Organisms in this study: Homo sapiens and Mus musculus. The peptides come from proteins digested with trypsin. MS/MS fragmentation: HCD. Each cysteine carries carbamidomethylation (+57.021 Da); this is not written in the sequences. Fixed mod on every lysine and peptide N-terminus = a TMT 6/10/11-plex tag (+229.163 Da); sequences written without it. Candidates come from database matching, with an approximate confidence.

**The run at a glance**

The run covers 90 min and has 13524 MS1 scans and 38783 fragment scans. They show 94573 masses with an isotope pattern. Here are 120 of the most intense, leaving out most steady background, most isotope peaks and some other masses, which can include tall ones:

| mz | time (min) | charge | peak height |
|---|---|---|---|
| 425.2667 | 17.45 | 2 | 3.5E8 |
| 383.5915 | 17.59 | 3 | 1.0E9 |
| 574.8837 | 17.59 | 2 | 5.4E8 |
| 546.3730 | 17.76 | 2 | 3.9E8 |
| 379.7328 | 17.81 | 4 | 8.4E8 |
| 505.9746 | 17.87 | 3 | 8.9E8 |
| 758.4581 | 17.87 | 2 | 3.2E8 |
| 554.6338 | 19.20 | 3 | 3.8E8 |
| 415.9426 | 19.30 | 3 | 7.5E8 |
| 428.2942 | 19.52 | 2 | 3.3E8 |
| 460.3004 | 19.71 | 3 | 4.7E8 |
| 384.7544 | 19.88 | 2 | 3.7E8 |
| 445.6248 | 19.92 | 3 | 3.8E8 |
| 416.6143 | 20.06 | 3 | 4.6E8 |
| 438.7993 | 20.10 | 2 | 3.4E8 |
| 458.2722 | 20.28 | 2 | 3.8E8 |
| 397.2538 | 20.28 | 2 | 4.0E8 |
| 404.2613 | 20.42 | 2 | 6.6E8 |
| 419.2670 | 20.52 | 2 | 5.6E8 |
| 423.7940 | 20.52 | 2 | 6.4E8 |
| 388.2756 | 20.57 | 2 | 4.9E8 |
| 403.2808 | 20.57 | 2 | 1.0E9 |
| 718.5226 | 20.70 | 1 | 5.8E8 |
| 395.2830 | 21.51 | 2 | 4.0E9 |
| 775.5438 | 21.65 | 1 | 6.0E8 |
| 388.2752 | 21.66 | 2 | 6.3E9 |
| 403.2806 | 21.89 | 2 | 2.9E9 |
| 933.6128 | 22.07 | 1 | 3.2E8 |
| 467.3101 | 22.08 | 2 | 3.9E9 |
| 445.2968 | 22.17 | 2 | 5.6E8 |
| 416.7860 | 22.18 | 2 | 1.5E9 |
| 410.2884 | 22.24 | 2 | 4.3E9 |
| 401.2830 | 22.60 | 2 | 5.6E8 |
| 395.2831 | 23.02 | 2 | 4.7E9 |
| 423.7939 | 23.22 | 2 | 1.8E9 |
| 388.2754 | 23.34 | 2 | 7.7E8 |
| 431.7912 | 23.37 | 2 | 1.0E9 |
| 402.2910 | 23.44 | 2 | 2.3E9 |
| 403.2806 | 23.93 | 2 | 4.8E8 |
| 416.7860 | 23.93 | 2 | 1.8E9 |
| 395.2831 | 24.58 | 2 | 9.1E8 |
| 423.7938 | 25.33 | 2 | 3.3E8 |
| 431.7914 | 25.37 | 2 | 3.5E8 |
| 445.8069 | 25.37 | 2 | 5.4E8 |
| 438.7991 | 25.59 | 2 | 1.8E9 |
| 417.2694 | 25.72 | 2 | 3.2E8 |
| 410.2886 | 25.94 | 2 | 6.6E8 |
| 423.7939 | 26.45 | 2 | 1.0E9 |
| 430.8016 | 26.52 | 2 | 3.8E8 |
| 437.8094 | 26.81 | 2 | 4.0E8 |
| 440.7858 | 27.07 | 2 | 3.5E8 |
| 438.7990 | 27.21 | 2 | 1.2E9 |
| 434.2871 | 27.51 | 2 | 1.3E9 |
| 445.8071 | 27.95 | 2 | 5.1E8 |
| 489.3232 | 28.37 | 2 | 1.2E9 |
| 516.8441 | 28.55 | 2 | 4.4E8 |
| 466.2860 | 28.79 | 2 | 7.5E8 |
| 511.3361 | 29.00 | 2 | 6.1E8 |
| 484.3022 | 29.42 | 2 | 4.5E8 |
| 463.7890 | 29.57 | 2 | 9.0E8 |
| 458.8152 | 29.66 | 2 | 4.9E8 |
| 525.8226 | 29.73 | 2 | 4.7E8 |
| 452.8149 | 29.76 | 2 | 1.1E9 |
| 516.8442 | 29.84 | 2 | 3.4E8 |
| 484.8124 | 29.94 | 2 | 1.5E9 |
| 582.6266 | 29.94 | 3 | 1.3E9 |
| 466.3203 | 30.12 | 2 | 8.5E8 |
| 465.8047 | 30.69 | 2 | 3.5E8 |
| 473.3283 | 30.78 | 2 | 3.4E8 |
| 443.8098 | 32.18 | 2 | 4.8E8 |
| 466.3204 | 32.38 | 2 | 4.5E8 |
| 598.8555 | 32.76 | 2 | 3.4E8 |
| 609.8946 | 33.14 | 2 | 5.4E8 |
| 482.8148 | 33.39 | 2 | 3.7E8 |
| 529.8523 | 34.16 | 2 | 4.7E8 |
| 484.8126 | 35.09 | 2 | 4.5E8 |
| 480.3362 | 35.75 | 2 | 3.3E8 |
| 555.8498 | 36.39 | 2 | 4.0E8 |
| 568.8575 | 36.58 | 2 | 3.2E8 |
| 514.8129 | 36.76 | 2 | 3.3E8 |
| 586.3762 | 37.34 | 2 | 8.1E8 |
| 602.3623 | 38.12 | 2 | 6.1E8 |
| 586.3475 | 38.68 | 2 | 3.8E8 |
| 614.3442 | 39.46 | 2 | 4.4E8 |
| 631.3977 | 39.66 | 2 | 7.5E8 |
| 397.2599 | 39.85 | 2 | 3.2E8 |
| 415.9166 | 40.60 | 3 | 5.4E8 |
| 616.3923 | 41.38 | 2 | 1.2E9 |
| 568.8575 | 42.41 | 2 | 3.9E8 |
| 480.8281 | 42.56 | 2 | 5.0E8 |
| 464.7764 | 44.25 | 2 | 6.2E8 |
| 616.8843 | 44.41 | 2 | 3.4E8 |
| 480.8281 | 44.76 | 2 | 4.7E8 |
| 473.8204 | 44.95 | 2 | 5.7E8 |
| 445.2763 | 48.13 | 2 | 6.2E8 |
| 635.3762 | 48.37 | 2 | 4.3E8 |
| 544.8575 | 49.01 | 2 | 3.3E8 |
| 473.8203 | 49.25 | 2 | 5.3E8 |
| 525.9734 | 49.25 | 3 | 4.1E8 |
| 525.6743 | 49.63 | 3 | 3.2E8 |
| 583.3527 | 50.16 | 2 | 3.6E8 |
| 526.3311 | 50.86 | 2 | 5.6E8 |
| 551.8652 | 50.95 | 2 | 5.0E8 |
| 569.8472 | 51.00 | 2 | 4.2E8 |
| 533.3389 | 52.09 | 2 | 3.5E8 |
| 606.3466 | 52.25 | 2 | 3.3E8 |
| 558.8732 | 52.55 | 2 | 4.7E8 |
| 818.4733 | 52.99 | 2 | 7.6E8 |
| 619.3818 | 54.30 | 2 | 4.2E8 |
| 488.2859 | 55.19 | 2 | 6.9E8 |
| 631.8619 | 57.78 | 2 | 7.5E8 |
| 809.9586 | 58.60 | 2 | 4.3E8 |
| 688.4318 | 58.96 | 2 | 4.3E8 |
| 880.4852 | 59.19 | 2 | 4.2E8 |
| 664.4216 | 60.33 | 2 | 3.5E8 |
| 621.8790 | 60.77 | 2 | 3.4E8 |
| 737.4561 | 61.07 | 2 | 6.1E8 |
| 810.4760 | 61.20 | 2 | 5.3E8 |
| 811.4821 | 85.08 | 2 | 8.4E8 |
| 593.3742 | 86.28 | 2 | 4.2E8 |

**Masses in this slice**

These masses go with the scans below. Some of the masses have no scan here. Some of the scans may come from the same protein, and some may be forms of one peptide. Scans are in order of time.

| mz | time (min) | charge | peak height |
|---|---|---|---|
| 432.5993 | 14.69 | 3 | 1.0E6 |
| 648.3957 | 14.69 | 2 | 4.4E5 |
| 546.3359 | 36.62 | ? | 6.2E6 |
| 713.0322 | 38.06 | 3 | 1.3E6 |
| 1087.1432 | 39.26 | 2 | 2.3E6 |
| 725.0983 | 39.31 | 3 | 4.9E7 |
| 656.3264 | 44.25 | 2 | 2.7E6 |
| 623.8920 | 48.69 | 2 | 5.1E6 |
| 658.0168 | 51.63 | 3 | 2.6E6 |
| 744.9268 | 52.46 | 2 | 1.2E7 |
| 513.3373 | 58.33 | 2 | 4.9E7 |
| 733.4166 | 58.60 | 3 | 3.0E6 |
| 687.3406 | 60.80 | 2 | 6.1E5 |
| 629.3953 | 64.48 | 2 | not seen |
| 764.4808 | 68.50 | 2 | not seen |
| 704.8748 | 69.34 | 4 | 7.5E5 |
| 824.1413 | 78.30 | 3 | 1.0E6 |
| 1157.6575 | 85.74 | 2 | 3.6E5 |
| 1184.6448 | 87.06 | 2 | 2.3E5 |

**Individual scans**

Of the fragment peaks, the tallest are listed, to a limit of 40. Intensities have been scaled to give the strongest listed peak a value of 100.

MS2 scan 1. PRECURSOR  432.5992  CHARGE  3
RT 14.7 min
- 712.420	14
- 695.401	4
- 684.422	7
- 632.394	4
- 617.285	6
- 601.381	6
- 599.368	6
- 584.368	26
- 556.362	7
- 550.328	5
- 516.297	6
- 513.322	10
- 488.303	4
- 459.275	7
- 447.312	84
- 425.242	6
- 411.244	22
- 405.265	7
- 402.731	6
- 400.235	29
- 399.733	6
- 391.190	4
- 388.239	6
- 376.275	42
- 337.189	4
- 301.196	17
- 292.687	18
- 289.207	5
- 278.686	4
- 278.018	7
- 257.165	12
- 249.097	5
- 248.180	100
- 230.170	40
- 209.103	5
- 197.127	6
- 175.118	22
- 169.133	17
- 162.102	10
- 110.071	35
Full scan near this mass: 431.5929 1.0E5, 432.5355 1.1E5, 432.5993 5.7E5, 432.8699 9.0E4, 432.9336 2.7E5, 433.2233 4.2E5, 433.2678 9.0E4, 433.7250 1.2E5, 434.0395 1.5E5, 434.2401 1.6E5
Peaks accounted for: y1+ +K 376.28, y2+ +A 447.31, y3++ +H 292.69, b3+ +PVS 513.32, b5+ +AQ 712.42, b6++ +H 425.24, a5+ 684.42, immonium H 110.07, whole tag 230.17
Best match: PVSAQHAK
Match confidence: 0.99
Source protein: Polypyrimidine tract-binding protein 1 (Ptbp1, P17225)

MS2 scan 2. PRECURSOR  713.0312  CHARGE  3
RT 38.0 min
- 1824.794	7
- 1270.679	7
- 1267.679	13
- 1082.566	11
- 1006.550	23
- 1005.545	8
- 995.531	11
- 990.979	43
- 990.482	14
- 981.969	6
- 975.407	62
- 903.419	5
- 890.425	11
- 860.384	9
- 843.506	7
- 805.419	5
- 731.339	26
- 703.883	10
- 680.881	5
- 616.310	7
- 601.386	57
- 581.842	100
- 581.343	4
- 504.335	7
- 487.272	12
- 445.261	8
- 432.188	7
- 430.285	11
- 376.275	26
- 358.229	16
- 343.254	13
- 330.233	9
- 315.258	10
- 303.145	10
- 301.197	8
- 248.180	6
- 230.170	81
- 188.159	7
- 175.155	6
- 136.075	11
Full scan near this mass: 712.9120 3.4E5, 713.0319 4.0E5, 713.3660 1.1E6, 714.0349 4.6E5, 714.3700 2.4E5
Peaks accounted for: y1+ +K 376.28, y2+ +Q 504.34, y3+ +P 601.39, y3++ 301.20, y5+ +EL 843.51, y7++ +YR 581.84, y9++ +ED 703.88, y12++ +EED 890.43, b1+ +Q 358.23, b2+ +E 487.27, b3+ +E 616.31, b4+ +D 731.34, b5+ +E 860.38, b6+ +D 975.41, a1+ 330.23, immonium Y 136.08, whole tag 230.17
Best match: QEEDEDYRELPQK
Match confidence: 0.99
Source protein: Zinc finger protein 512 (Znf512, Q69Z99)

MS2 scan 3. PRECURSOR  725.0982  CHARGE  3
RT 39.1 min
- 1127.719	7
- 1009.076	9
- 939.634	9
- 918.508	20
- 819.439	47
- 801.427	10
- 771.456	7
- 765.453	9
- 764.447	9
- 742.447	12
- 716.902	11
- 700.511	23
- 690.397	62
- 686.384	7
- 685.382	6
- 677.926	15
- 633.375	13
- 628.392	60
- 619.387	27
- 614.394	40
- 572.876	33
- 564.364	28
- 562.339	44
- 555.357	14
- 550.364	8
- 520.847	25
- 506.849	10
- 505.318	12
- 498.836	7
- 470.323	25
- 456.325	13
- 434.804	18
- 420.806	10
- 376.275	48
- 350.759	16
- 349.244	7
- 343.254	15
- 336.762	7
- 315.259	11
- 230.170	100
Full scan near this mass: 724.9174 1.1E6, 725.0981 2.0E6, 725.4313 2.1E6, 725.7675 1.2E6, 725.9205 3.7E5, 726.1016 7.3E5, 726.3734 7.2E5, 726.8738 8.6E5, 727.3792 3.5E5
Peaks accounted for: y1+ +K 376.28, y2+ +E 505.32, y3+ +G 562.34, y4+ +A 633.38, y5+ +G 690.40, y6+ +E 819.44, y7+ +V 918.51, b1+ +I 343.25, b2+ +K 700.51, b2++ 350.76, b4++ +PA 434.80, b5+ +A 939.63, b5++ 470.32, b6++ +T 520.85, b7+ +S 1127.72, b7++ 564.36, b8++ +Q 628.39, b9++ +V 677.93, b10++ +E 742.45, y6-H2O+ 801.43, b7-H2O++ 555.36, b8-H2O++ 619.39, a1+ 315.26, whole tag 230.17
Best match: IKPAATSQVEGAGEK
Match confidence: 0.99
Source protein: Zinc finger protein 512 (Znf512, Q69Z99)

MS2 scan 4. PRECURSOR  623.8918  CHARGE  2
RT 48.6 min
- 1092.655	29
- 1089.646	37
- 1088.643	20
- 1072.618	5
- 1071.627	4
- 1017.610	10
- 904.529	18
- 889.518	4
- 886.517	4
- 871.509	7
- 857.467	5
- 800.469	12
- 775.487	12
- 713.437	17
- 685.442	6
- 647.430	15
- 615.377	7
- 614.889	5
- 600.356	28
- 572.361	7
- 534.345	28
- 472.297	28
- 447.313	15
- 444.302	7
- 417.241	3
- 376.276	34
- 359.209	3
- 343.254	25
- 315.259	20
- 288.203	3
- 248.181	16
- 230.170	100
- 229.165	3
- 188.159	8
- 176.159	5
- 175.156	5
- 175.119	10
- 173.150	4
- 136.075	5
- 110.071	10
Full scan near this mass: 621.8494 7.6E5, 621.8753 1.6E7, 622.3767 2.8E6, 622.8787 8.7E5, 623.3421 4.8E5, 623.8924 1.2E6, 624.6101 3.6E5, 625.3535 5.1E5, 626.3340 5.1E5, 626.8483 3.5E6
Peaks accounted for: y1+ +K 376.28, y2+ +A 447.31, y3+ +S 534.35, y4+ +L 647.43, y5+ +Q 775.49, y6+ +E 904.53, b1+ +L 343.25, b2+ +E 472.30, b3+ +Q 600.36, b4+ +L 713.44, b5+ +S 800.47, b6+ +A 871.51, y6-H2O+ 886.52, a1+ 315.26, a2+ 444.30, a3+ 572.36, a4+ 685.44, p-H2O++ 614.89, p-NH3++ 615.38, whole tag 230.17
Best match: LEQLSAK
Match confidence: 0.99
Source protein: 5-cytosine rRNA methyltransferase NSUN4 (Nsun4, Q9CZ57)

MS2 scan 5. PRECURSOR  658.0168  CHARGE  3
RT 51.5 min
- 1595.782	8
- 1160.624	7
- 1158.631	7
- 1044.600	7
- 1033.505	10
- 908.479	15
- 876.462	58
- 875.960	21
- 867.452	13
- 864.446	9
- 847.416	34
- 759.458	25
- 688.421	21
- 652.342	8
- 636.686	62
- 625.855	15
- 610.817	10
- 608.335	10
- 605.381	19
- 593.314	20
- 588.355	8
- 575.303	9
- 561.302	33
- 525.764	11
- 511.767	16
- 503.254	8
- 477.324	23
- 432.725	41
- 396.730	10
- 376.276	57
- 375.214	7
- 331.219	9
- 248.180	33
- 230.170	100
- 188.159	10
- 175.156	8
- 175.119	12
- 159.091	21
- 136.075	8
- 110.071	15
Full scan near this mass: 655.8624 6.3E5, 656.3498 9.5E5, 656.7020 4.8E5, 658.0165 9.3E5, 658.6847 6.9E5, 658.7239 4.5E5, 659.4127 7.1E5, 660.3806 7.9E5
Peaks accounted for: no assignments
Best match: none found

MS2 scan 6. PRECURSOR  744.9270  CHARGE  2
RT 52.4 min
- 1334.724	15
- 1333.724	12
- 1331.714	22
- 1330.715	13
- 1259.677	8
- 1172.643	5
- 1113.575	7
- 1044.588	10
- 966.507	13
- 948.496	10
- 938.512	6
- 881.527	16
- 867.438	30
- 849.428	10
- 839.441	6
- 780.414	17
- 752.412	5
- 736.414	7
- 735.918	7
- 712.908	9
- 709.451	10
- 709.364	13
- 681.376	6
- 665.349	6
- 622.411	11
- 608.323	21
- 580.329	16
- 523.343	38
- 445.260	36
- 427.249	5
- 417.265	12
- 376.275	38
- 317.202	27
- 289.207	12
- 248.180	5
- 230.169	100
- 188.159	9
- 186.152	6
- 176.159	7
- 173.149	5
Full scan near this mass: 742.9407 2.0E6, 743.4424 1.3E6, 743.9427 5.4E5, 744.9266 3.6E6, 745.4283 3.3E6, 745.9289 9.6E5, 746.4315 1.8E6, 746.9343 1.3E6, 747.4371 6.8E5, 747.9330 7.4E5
Peaks accounted for: y1+ +K 376.28, y2+ +F 523.34, y3+ +V 622.41, y6+ +TAS 881.53, y7+ +Y 1044.59, y8+ +Q 1172.64, b1+ +S 317.20, b2+ +Q 445.26, b3+ +Y 608.32, b4+ +T 709.36, b5+ +A 780.41, b6+ +S 867.44, b7+ +V 966.51, b8+ +F 1113.58, b2-H2O+ 427.25, b6-H2O+ 849.43, b7-H2O+ 948.50, a1+ 289.21, a2+ 417.27, a3+ 580.33, a4+ 681.38, a5+ 752.41, a6+ 839.44, a7+ 938.51, p-H2O++ 735.92, p-NH3++ 736.41, whole tag 230.17
Best match: SQYTASVFK
Match confidence: 0.99
Source protein: Alpha-1,3/1,6-mannosyltransferase ALG2 (Alg2, Q9DBE8)

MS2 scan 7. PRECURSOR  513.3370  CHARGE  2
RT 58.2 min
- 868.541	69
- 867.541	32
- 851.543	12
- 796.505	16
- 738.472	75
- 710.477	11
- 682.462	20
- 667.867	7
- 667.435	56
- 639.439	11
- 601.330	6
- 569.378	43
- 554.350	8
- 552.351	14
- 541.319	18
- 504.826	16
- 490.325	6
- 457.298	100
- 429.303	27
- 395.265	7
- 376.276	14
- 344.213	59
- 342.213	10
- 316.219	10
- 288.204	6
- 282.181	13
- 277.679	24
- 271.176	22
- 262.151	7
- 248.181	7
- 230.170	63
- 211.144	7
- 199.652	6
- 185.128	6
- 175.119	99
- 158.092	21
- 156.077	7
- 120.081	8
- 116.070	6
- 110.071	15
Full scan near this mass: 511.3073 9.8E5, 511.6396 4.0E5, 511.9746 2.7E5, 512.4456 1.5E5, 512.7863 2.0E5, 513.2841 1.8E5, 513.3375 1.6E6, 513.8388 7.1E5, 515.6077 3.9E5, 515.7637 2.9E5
Peaks accounted for: y1+ +R 175.12, y2+ +L 288.20, y5+ +PLA 569.38, y6+ +L 682.46, b1+ +N 344.21, b2+ +L 457.30, b3+ +P 554.35, b4+ +L 667.44, b5+ +A 738.47, y1-NH3+ 158.09, y2-NH3+ 271.18, y3-NH3+ 342.21, y5-NH3+ 552.35, a1+ 316.22, a2+ 429.30, a4+ 639.44, a5+ 710.48, p-NH3++ 504.83, internal-LA 185.13, internal-LP 211.14, internal-PLA 282.18, internal-LPLA 395.27, whole tag 230.17
Best match: NLPLALR
Match confidence: 0.99
Source protein: Alpha-1,3/1,6-mannosyltransferase ALG2 (Alg2, Q9DBE8)

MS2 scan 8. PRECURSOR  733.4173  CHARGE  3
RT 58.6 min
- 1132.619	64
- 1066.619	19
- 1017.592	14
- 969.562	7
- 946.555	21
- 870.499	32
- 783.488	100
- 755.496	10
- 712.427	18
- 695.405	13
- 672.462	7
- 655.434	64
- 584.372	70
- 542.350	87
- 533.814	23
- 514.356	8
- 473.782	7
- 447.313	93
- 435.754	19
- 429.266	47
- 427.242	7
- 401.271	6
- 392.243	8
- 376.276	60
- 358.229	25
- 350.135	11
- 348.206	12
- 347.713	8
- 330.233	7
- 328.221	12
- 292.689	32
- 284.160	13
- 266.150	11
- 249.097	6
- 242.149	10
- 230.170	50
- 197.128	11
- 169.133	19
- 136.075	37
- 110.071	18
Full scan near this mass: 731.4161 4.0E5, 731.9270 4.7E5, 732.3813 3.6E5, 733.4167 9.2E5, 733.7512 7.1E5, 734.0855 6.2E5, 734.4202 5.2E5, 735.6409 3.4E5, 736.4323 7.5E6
Against scan 1, this peptide measures about 902.45 Da heavier. Recurring here: that scan's y1+, y2+ and y3++.
Peaks accounted for: y1+ +K 376.28, y2+ +A 447.31, y3+ +H 584.37, y3++ 292.69, y4+ +Q 712.43, y6+ +SA 870.50, y6++ 435.75, y7+ +V 969.56, y8+ +P 1066.62, y8++ 533.81, b1+ +Q 358.23, b2+ +A 429.27, b3+ +L 542.35, b4+ +L 655.43, b5+ +Q 783.49, b6+ +Y 946.56, b7+ +A 1017.59, b8+ +D 1132.62, y4-NH3+ 695.41, y4-NH3++ 348.21, y6-NH3++ 427.24, a1+ 330.23, a2+ 401.27, a3+ 514.36, a5+ 755.50, internal-PV-CO 169.13, internal-PV 197.13, internal-LQ 242.15, internal-PVS-H2O 266.15, internal-PVS 284.16, internal-YAD 350.14, immonium H 110.07, immonium Y 136.08, whole tag 230.17
Best match: QALLQYADPVSAQHAK
Match confidence: 0.99
Source protein: Polypyrimidine tract-binding protein 1 (Ptbp1, P17225)

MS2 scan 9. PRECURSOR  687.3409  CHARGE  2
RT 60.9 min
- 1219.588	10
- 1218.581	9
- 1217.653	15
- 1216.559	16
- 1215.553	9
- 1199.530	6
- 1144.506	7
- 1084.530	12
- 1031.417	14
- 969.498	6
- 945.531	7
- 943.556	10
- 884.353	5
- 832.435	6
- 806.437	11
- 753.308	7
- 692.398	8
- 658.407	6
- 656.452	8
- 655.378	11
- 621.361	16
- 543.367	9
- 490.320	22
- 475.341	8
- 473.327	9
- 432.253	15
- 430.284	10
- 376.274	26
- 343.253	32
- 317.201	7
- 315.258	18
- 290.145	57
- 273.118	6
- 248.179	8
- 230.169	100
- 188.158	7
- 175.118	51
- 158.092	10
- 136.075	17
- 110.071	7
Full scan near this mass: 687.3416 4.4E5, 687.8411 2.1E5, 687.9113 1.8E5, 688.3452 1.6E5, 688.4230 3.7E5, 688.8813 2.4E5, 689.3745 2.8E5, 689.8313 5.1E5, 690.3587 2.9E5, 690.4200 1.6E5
Peaks accounted for: y1+ +R 175.12, y2+ +D 290.15, y7+ 753.31, y8+ +M 884.35, y9+ +F 1031.42, b1+ +L 343.25, b2+ +F 490.32, b3+ +M 621.36, b4+ +A 692.40, b6+ +GG 806.44, b7+ +Y 969.50, b8+ +D 1084.53, y1-NH3+ 158.09, y2-NH3+ 273.12, a1+ 315.26, immonium Y 136.08, whole tag 230.17
Best match: LFMAGGYDDR
Match confidence: 0.99
Source protein: Alpha-1,3/1,6-mannosyltransferase ALG2 (Alg2, Q9DBE8)

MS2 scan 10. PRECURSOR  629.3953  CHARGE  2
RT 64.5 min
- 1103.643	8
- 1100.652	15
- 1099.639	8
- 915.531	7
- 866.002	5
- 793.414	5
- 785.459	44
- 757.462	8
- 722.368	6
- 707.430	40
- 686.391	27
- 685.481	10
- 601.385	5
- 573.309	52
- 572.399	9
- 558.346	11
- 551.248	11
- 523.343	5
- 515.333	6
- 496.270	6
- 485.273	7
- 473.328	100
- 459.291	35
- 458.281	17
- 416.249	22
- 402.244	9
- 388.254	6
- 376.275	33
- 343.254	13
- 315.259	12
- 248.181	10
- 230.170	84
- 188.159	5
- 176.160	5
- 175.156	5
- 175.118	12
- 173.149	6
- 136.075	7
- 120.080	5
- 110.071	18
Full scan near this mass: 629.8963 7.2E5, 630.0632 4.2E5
Peaks accounted for: y1+ +K 376.28, y2+ +P 473.33, y3+ +V 572.40, y4+ +L 685.48, y6+ +DD 915.53, b1+ +I 343.25, b2+ +D 458.28, b3+ +D 573.31, b4+ +L 686.39, b5+ +V 785.46, a1+ 315.26, a5+ 757.46, whole tag 230.17
Best match: IDDLVPK
Match confidence: 0.95
Source protein: Alpha-1,3/1,6-mannosyltransferase ALG2 (Alg2, Q9DBE8)

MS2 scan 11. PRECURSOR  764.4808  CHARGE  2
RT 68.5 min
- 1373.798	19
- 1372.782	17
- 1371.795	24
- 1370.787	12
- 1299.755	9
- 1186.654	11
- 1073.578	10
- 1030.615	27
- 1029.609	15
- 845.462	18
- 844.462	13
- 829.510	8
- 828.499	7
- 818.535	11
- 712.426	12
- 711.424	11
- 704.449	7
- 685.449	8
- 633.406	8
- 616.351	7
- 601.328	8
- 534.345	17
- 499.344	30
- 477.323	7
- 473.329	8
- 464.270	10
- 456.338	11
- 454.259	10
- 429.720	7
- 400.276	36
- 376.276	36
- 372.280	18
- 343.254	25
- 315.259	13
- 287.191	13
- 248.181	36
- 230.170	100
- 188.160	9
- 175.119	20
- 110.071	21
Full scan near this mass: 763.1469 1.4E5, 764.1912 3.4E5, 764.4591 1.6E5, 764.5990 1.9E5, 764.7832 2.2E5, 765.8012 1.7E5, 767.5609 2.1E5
Peaks accounted for: y1+ +K 376.28, y2+ +T 477.32, y3+ +G 534.35, y5+ +AV 704.45, y8+ +PDI 1029.61, b1+ +G 287.19, b2+ +I 400.28, b3+ +V 499.34, b5+ +PD 711.42, a2+ 372.28, whole tag 230.17
Best match: GIVPDIAVGTK
Match confidence: 0.99
Source protein: Polypyrimidine tract-binding protein 1 (Ptbp1, P17225)

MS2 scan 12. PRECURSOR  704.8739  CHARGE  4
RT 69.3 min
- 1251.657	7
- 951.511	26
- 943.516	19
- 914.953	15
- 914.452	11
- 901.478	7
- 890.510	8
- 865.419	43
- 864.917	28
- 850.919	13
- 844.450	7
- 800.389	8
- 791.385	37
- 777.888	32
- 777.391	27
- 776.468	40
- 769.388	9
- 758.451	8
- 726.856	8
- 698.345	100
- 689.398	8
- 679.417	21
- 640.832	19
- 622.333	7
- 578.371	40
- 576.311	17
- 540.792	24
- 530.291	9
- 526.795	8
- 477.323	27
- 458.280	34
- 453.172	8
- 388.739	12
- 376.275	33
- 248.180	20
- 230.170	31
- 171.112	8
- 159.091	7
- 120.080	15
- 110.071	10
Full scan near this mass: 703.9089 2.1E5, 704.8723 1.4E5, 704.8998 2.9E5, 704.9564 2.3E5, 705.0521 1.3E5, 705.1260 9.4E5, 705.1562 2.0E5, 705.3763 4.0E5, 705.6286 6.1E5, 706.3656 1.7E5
Peaks accounted for: y1+ +K 376.28, y2+ +T 477.32, y3+ +T 578.37, y4+ +T 679.42, y5+ +P 776.47, y5++ 388.74, y6+ +N 890.51, b2+ +YH 530.29, b5+ +INS 844.45, b6+ +V 943.52, b7++ +H 540.79, b8++ +A 576.31, b9++ +E 640.83, b10++ +D 698.35, b11++ +W 791.39, b12++ +F 864.92, b13++ +V 914.45, internal-HAED 453.17, immonium H 110.07, immonium F 120.08, immonium W 159.09, whole tag 230.17, b12++ 13C 865.42, b13++ 13C 914.95
Best match: YHINSVHAEDWFVVNPTTTK
Match confidence: 0.99
Source protein: Zinc finger protein 512 (Znf512, Q69Z99)

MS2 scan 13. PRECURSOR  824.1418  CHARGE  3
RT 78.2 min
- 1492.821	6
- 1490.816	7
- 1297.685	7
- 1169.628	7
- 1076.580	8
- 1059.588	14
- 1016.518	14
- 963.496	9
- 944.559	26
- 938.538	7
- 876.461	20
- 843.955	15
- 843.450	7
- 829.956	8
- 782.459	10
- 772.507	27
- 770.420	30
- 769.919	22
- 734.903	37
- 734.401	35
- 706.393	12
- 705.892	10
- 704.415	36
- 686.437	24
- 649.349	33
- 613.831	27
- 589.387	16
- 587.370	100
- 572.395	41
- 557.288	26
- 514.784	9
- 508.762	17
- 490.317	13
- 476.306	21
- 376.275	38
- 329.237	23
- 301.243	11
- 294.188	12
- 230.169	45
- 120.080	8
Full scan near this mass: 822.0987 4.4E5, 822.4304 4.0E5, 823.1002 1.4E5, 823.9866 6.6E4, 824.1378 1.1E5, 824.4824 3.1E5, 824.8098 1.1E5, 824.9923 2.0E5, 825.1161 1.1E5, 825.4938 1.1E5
Peaks accounted for: y1+ +K 376.28, y2+ +N 490.32, y3+ +P 587.37, y3++ 294.19, y4+ +V 686.44, b7+ 1016.52, b7++ 508.76, b8++ +P 557.29, b9++ +L 613.83, b10+ +A 1297.69, b10++ 649.35, b11++ +L 705.89, b12++ +G 734.40, b13++ +A 769.92, b14++ +F 843.45, immonium F 120.08, whole tag 230.17, b11++ 13C 706.39, b12++ 13C 734.90, b13++ 13C 770.42
Best match: RSPESTEPLALGAFVVPNK
Match confidence: 0.99
Source protein: Nuclease EXOG, mitochondrial (Exog, Q8C163)

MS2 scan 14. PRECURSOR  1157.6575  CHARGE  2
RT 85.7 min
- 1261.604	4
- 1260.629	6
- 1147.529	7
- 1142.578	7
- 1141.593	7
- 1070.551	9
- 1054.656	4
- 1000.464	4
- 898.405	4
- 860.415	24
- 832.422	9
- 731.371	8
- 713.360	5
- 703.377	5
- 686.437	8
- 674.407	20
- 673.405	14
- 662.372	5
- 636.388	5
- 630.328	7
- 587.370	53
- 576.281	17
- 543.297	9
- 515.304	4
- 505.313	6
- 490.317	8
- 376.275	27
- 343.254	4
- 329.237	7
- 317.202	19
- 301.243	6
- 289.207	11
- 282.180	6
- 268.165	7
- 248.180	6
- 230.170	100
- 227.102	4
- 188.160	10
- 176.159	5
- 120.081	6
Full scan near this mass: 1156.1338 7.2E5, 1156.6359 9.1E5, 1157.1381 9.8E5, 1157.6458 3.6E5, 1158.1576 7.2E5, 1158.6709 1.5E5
Compared with scan 13, this peptide measures about 156.10 Da lighter. Shared peaks include that scan's y1+, y2+, y3+ and y4+. Moved by the same mass: that scan's b7+ to 860.42 (b6+ here), b10+ to 1141.59 (b9+ here).
Peaks accounted for: y1+ +K 376.28, y2+ +N 490.32, y3+ +P 587.37, y4+ +V 686.44, b1+ +S 317.20, b3+ +PE 543.30, b4+ +S 630.33, b5+ +T 731.37, b6+ +E 860.42, b8+ +PL 1070.55, b9+ +A 1141.59, b5-H2O+ 713.36, a1+ 289.21, a3+ 515.30, a5+ 703.38, a6+ 832.42, internal-PE 227.10, internal-PLA 282.18, immonium F 120.08, whole tag 230.17
Best match: SPESTEPLALGAFVVPNK
Match confidence: 0.99
Source protein: Nuclease EXOG, mitochondrial (Exog, Q8C163)

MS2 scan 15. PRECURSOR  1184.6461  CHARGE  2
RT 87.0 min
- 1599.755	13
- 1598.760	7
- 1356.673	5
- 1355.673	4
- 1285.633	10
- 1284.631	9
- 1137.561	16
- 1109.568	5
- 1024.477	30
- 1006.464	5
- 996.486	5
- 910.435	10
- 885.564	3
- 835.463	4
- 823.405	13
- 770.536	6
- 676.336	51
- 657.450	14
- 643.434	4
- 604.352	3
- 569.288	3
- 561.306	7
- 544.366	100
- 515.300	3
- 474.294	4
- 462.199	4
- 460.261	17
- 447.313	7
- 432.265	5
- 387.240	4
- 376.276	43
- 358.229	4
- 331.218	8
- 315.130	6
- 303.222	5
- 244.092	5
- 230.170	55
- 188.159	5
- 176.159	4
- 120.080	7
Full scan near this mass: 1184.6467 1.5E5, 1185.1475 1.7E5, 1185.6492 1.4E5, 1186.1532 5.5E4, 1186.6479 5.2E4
Peaks accounted for: y1+ +K 376.28, y2+ +A 447.31, y3+ +P 544.37, y4+ +L 657.45, y5+ +L 770.54, y6+ +D 885.56, b1+ +T 331.22, b2+ +E 460.26, b3+ +T 561.31, b4+ +D 676.34, b5+ +F 823.41, b6+ +S 910.44, b7+ +N 1024.48, b8+ +L 1137.56, b9+ +F 1284.63, b10+ +A 1355.67, b12+ +QD 1598.76, b7-H2O+ 1006.46, a1+ 303.22, a2+ 432.27, a7+ 996.49, a8+ 1109.57, internal-QD 244.09, internal-AQD 315.13, internal-FAQD 462.20, immonium F 120.08, whole tag 230.17, b9+ 13C 1285.63, b10+ 13C 1356.67, b12+ 13C 1599.76
Best match: TETDFSNLFAQDLLPAK
Match confidence: 0.99
Source protein: Glutamate decarboxylase 1 (Gad1, P48318)

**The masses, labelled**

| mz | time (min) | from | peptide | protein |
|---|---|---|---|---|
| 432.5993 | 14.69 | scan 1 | PVSAQHAK | Ptbp1 |
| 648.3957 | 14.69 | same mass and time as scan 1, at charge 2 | PVSAQHAK | Ptbp1 |
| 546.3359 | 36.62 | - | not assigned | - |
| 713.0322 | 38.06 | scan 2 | QEEDEDYRELPQK | Znf512 |
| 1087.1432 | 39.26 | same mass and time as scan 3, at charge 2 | IKPAATSQVEGAGEK | Znf512 |
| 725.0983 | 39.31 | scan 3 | IKPAATSQVEGAGEK | Znf512 |
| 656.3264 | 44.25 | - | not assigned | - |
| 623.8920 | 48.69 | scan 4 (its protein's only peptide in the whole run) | LEQLSAK | Nsun4 (rests on one peptide) |
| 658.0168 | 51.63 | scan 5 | not assigned | - |
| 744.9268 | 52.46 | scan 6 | SQYTASVFK | Alg2 |
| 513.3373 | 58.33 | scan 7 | NLPLALR | Alg2 |
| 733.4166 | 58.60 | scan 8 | QALLQYADPVSAQHAK | Ptbp1 |
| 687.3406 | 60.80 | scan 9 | LFMAGGYDDR | Alg2 |
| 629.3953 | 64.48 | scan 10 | IDDLVPK | Alg2 |
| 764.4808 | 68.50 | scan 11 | GIVPDIAVGTK | Ptbp1 |
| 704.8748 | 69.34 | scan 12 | YHINSVHAEDWFVVNPTTTK | Znf512 |
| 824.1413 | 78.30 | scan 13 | RSPESTEPLALGAFVVPNK | Exog |
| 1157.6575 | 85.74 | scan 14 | SPESTEPLALGAFVVPNK | Exog |
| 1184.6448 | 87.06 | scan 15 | TETDFSNLFAQDLLPAK | Gad1 |

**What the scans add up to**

- Scans 1, 8 and 11: 3 peptides of Polypyrimidine tract-binding protein 1 (Ptbp1, P17225). These scans cover residues 3-13 and 222-237 of its 555 residues.
- Scans 2, 3 and 12: 3 peptides of Zinc finger protein 512 (Znf512, Q69Z99). These scans cover residues 83-97, 110-122 and 459-478 of its 562 residues.
- Scans 6, 7, 9 and 10: 4 peptides of Alpha-1,3/1,6-mannosyltransferase ALG2 (Alg2, Q9DBE8). These scans cover residues 177-185, 216-222, 239-245 and 264-273 of its 415 residues.
- Scans 13 and 14: 2 peptides of Nuclease EXOG, mitochondrial (Exog, Q8C163). These scans cover residues 236-254 of its 368 residues.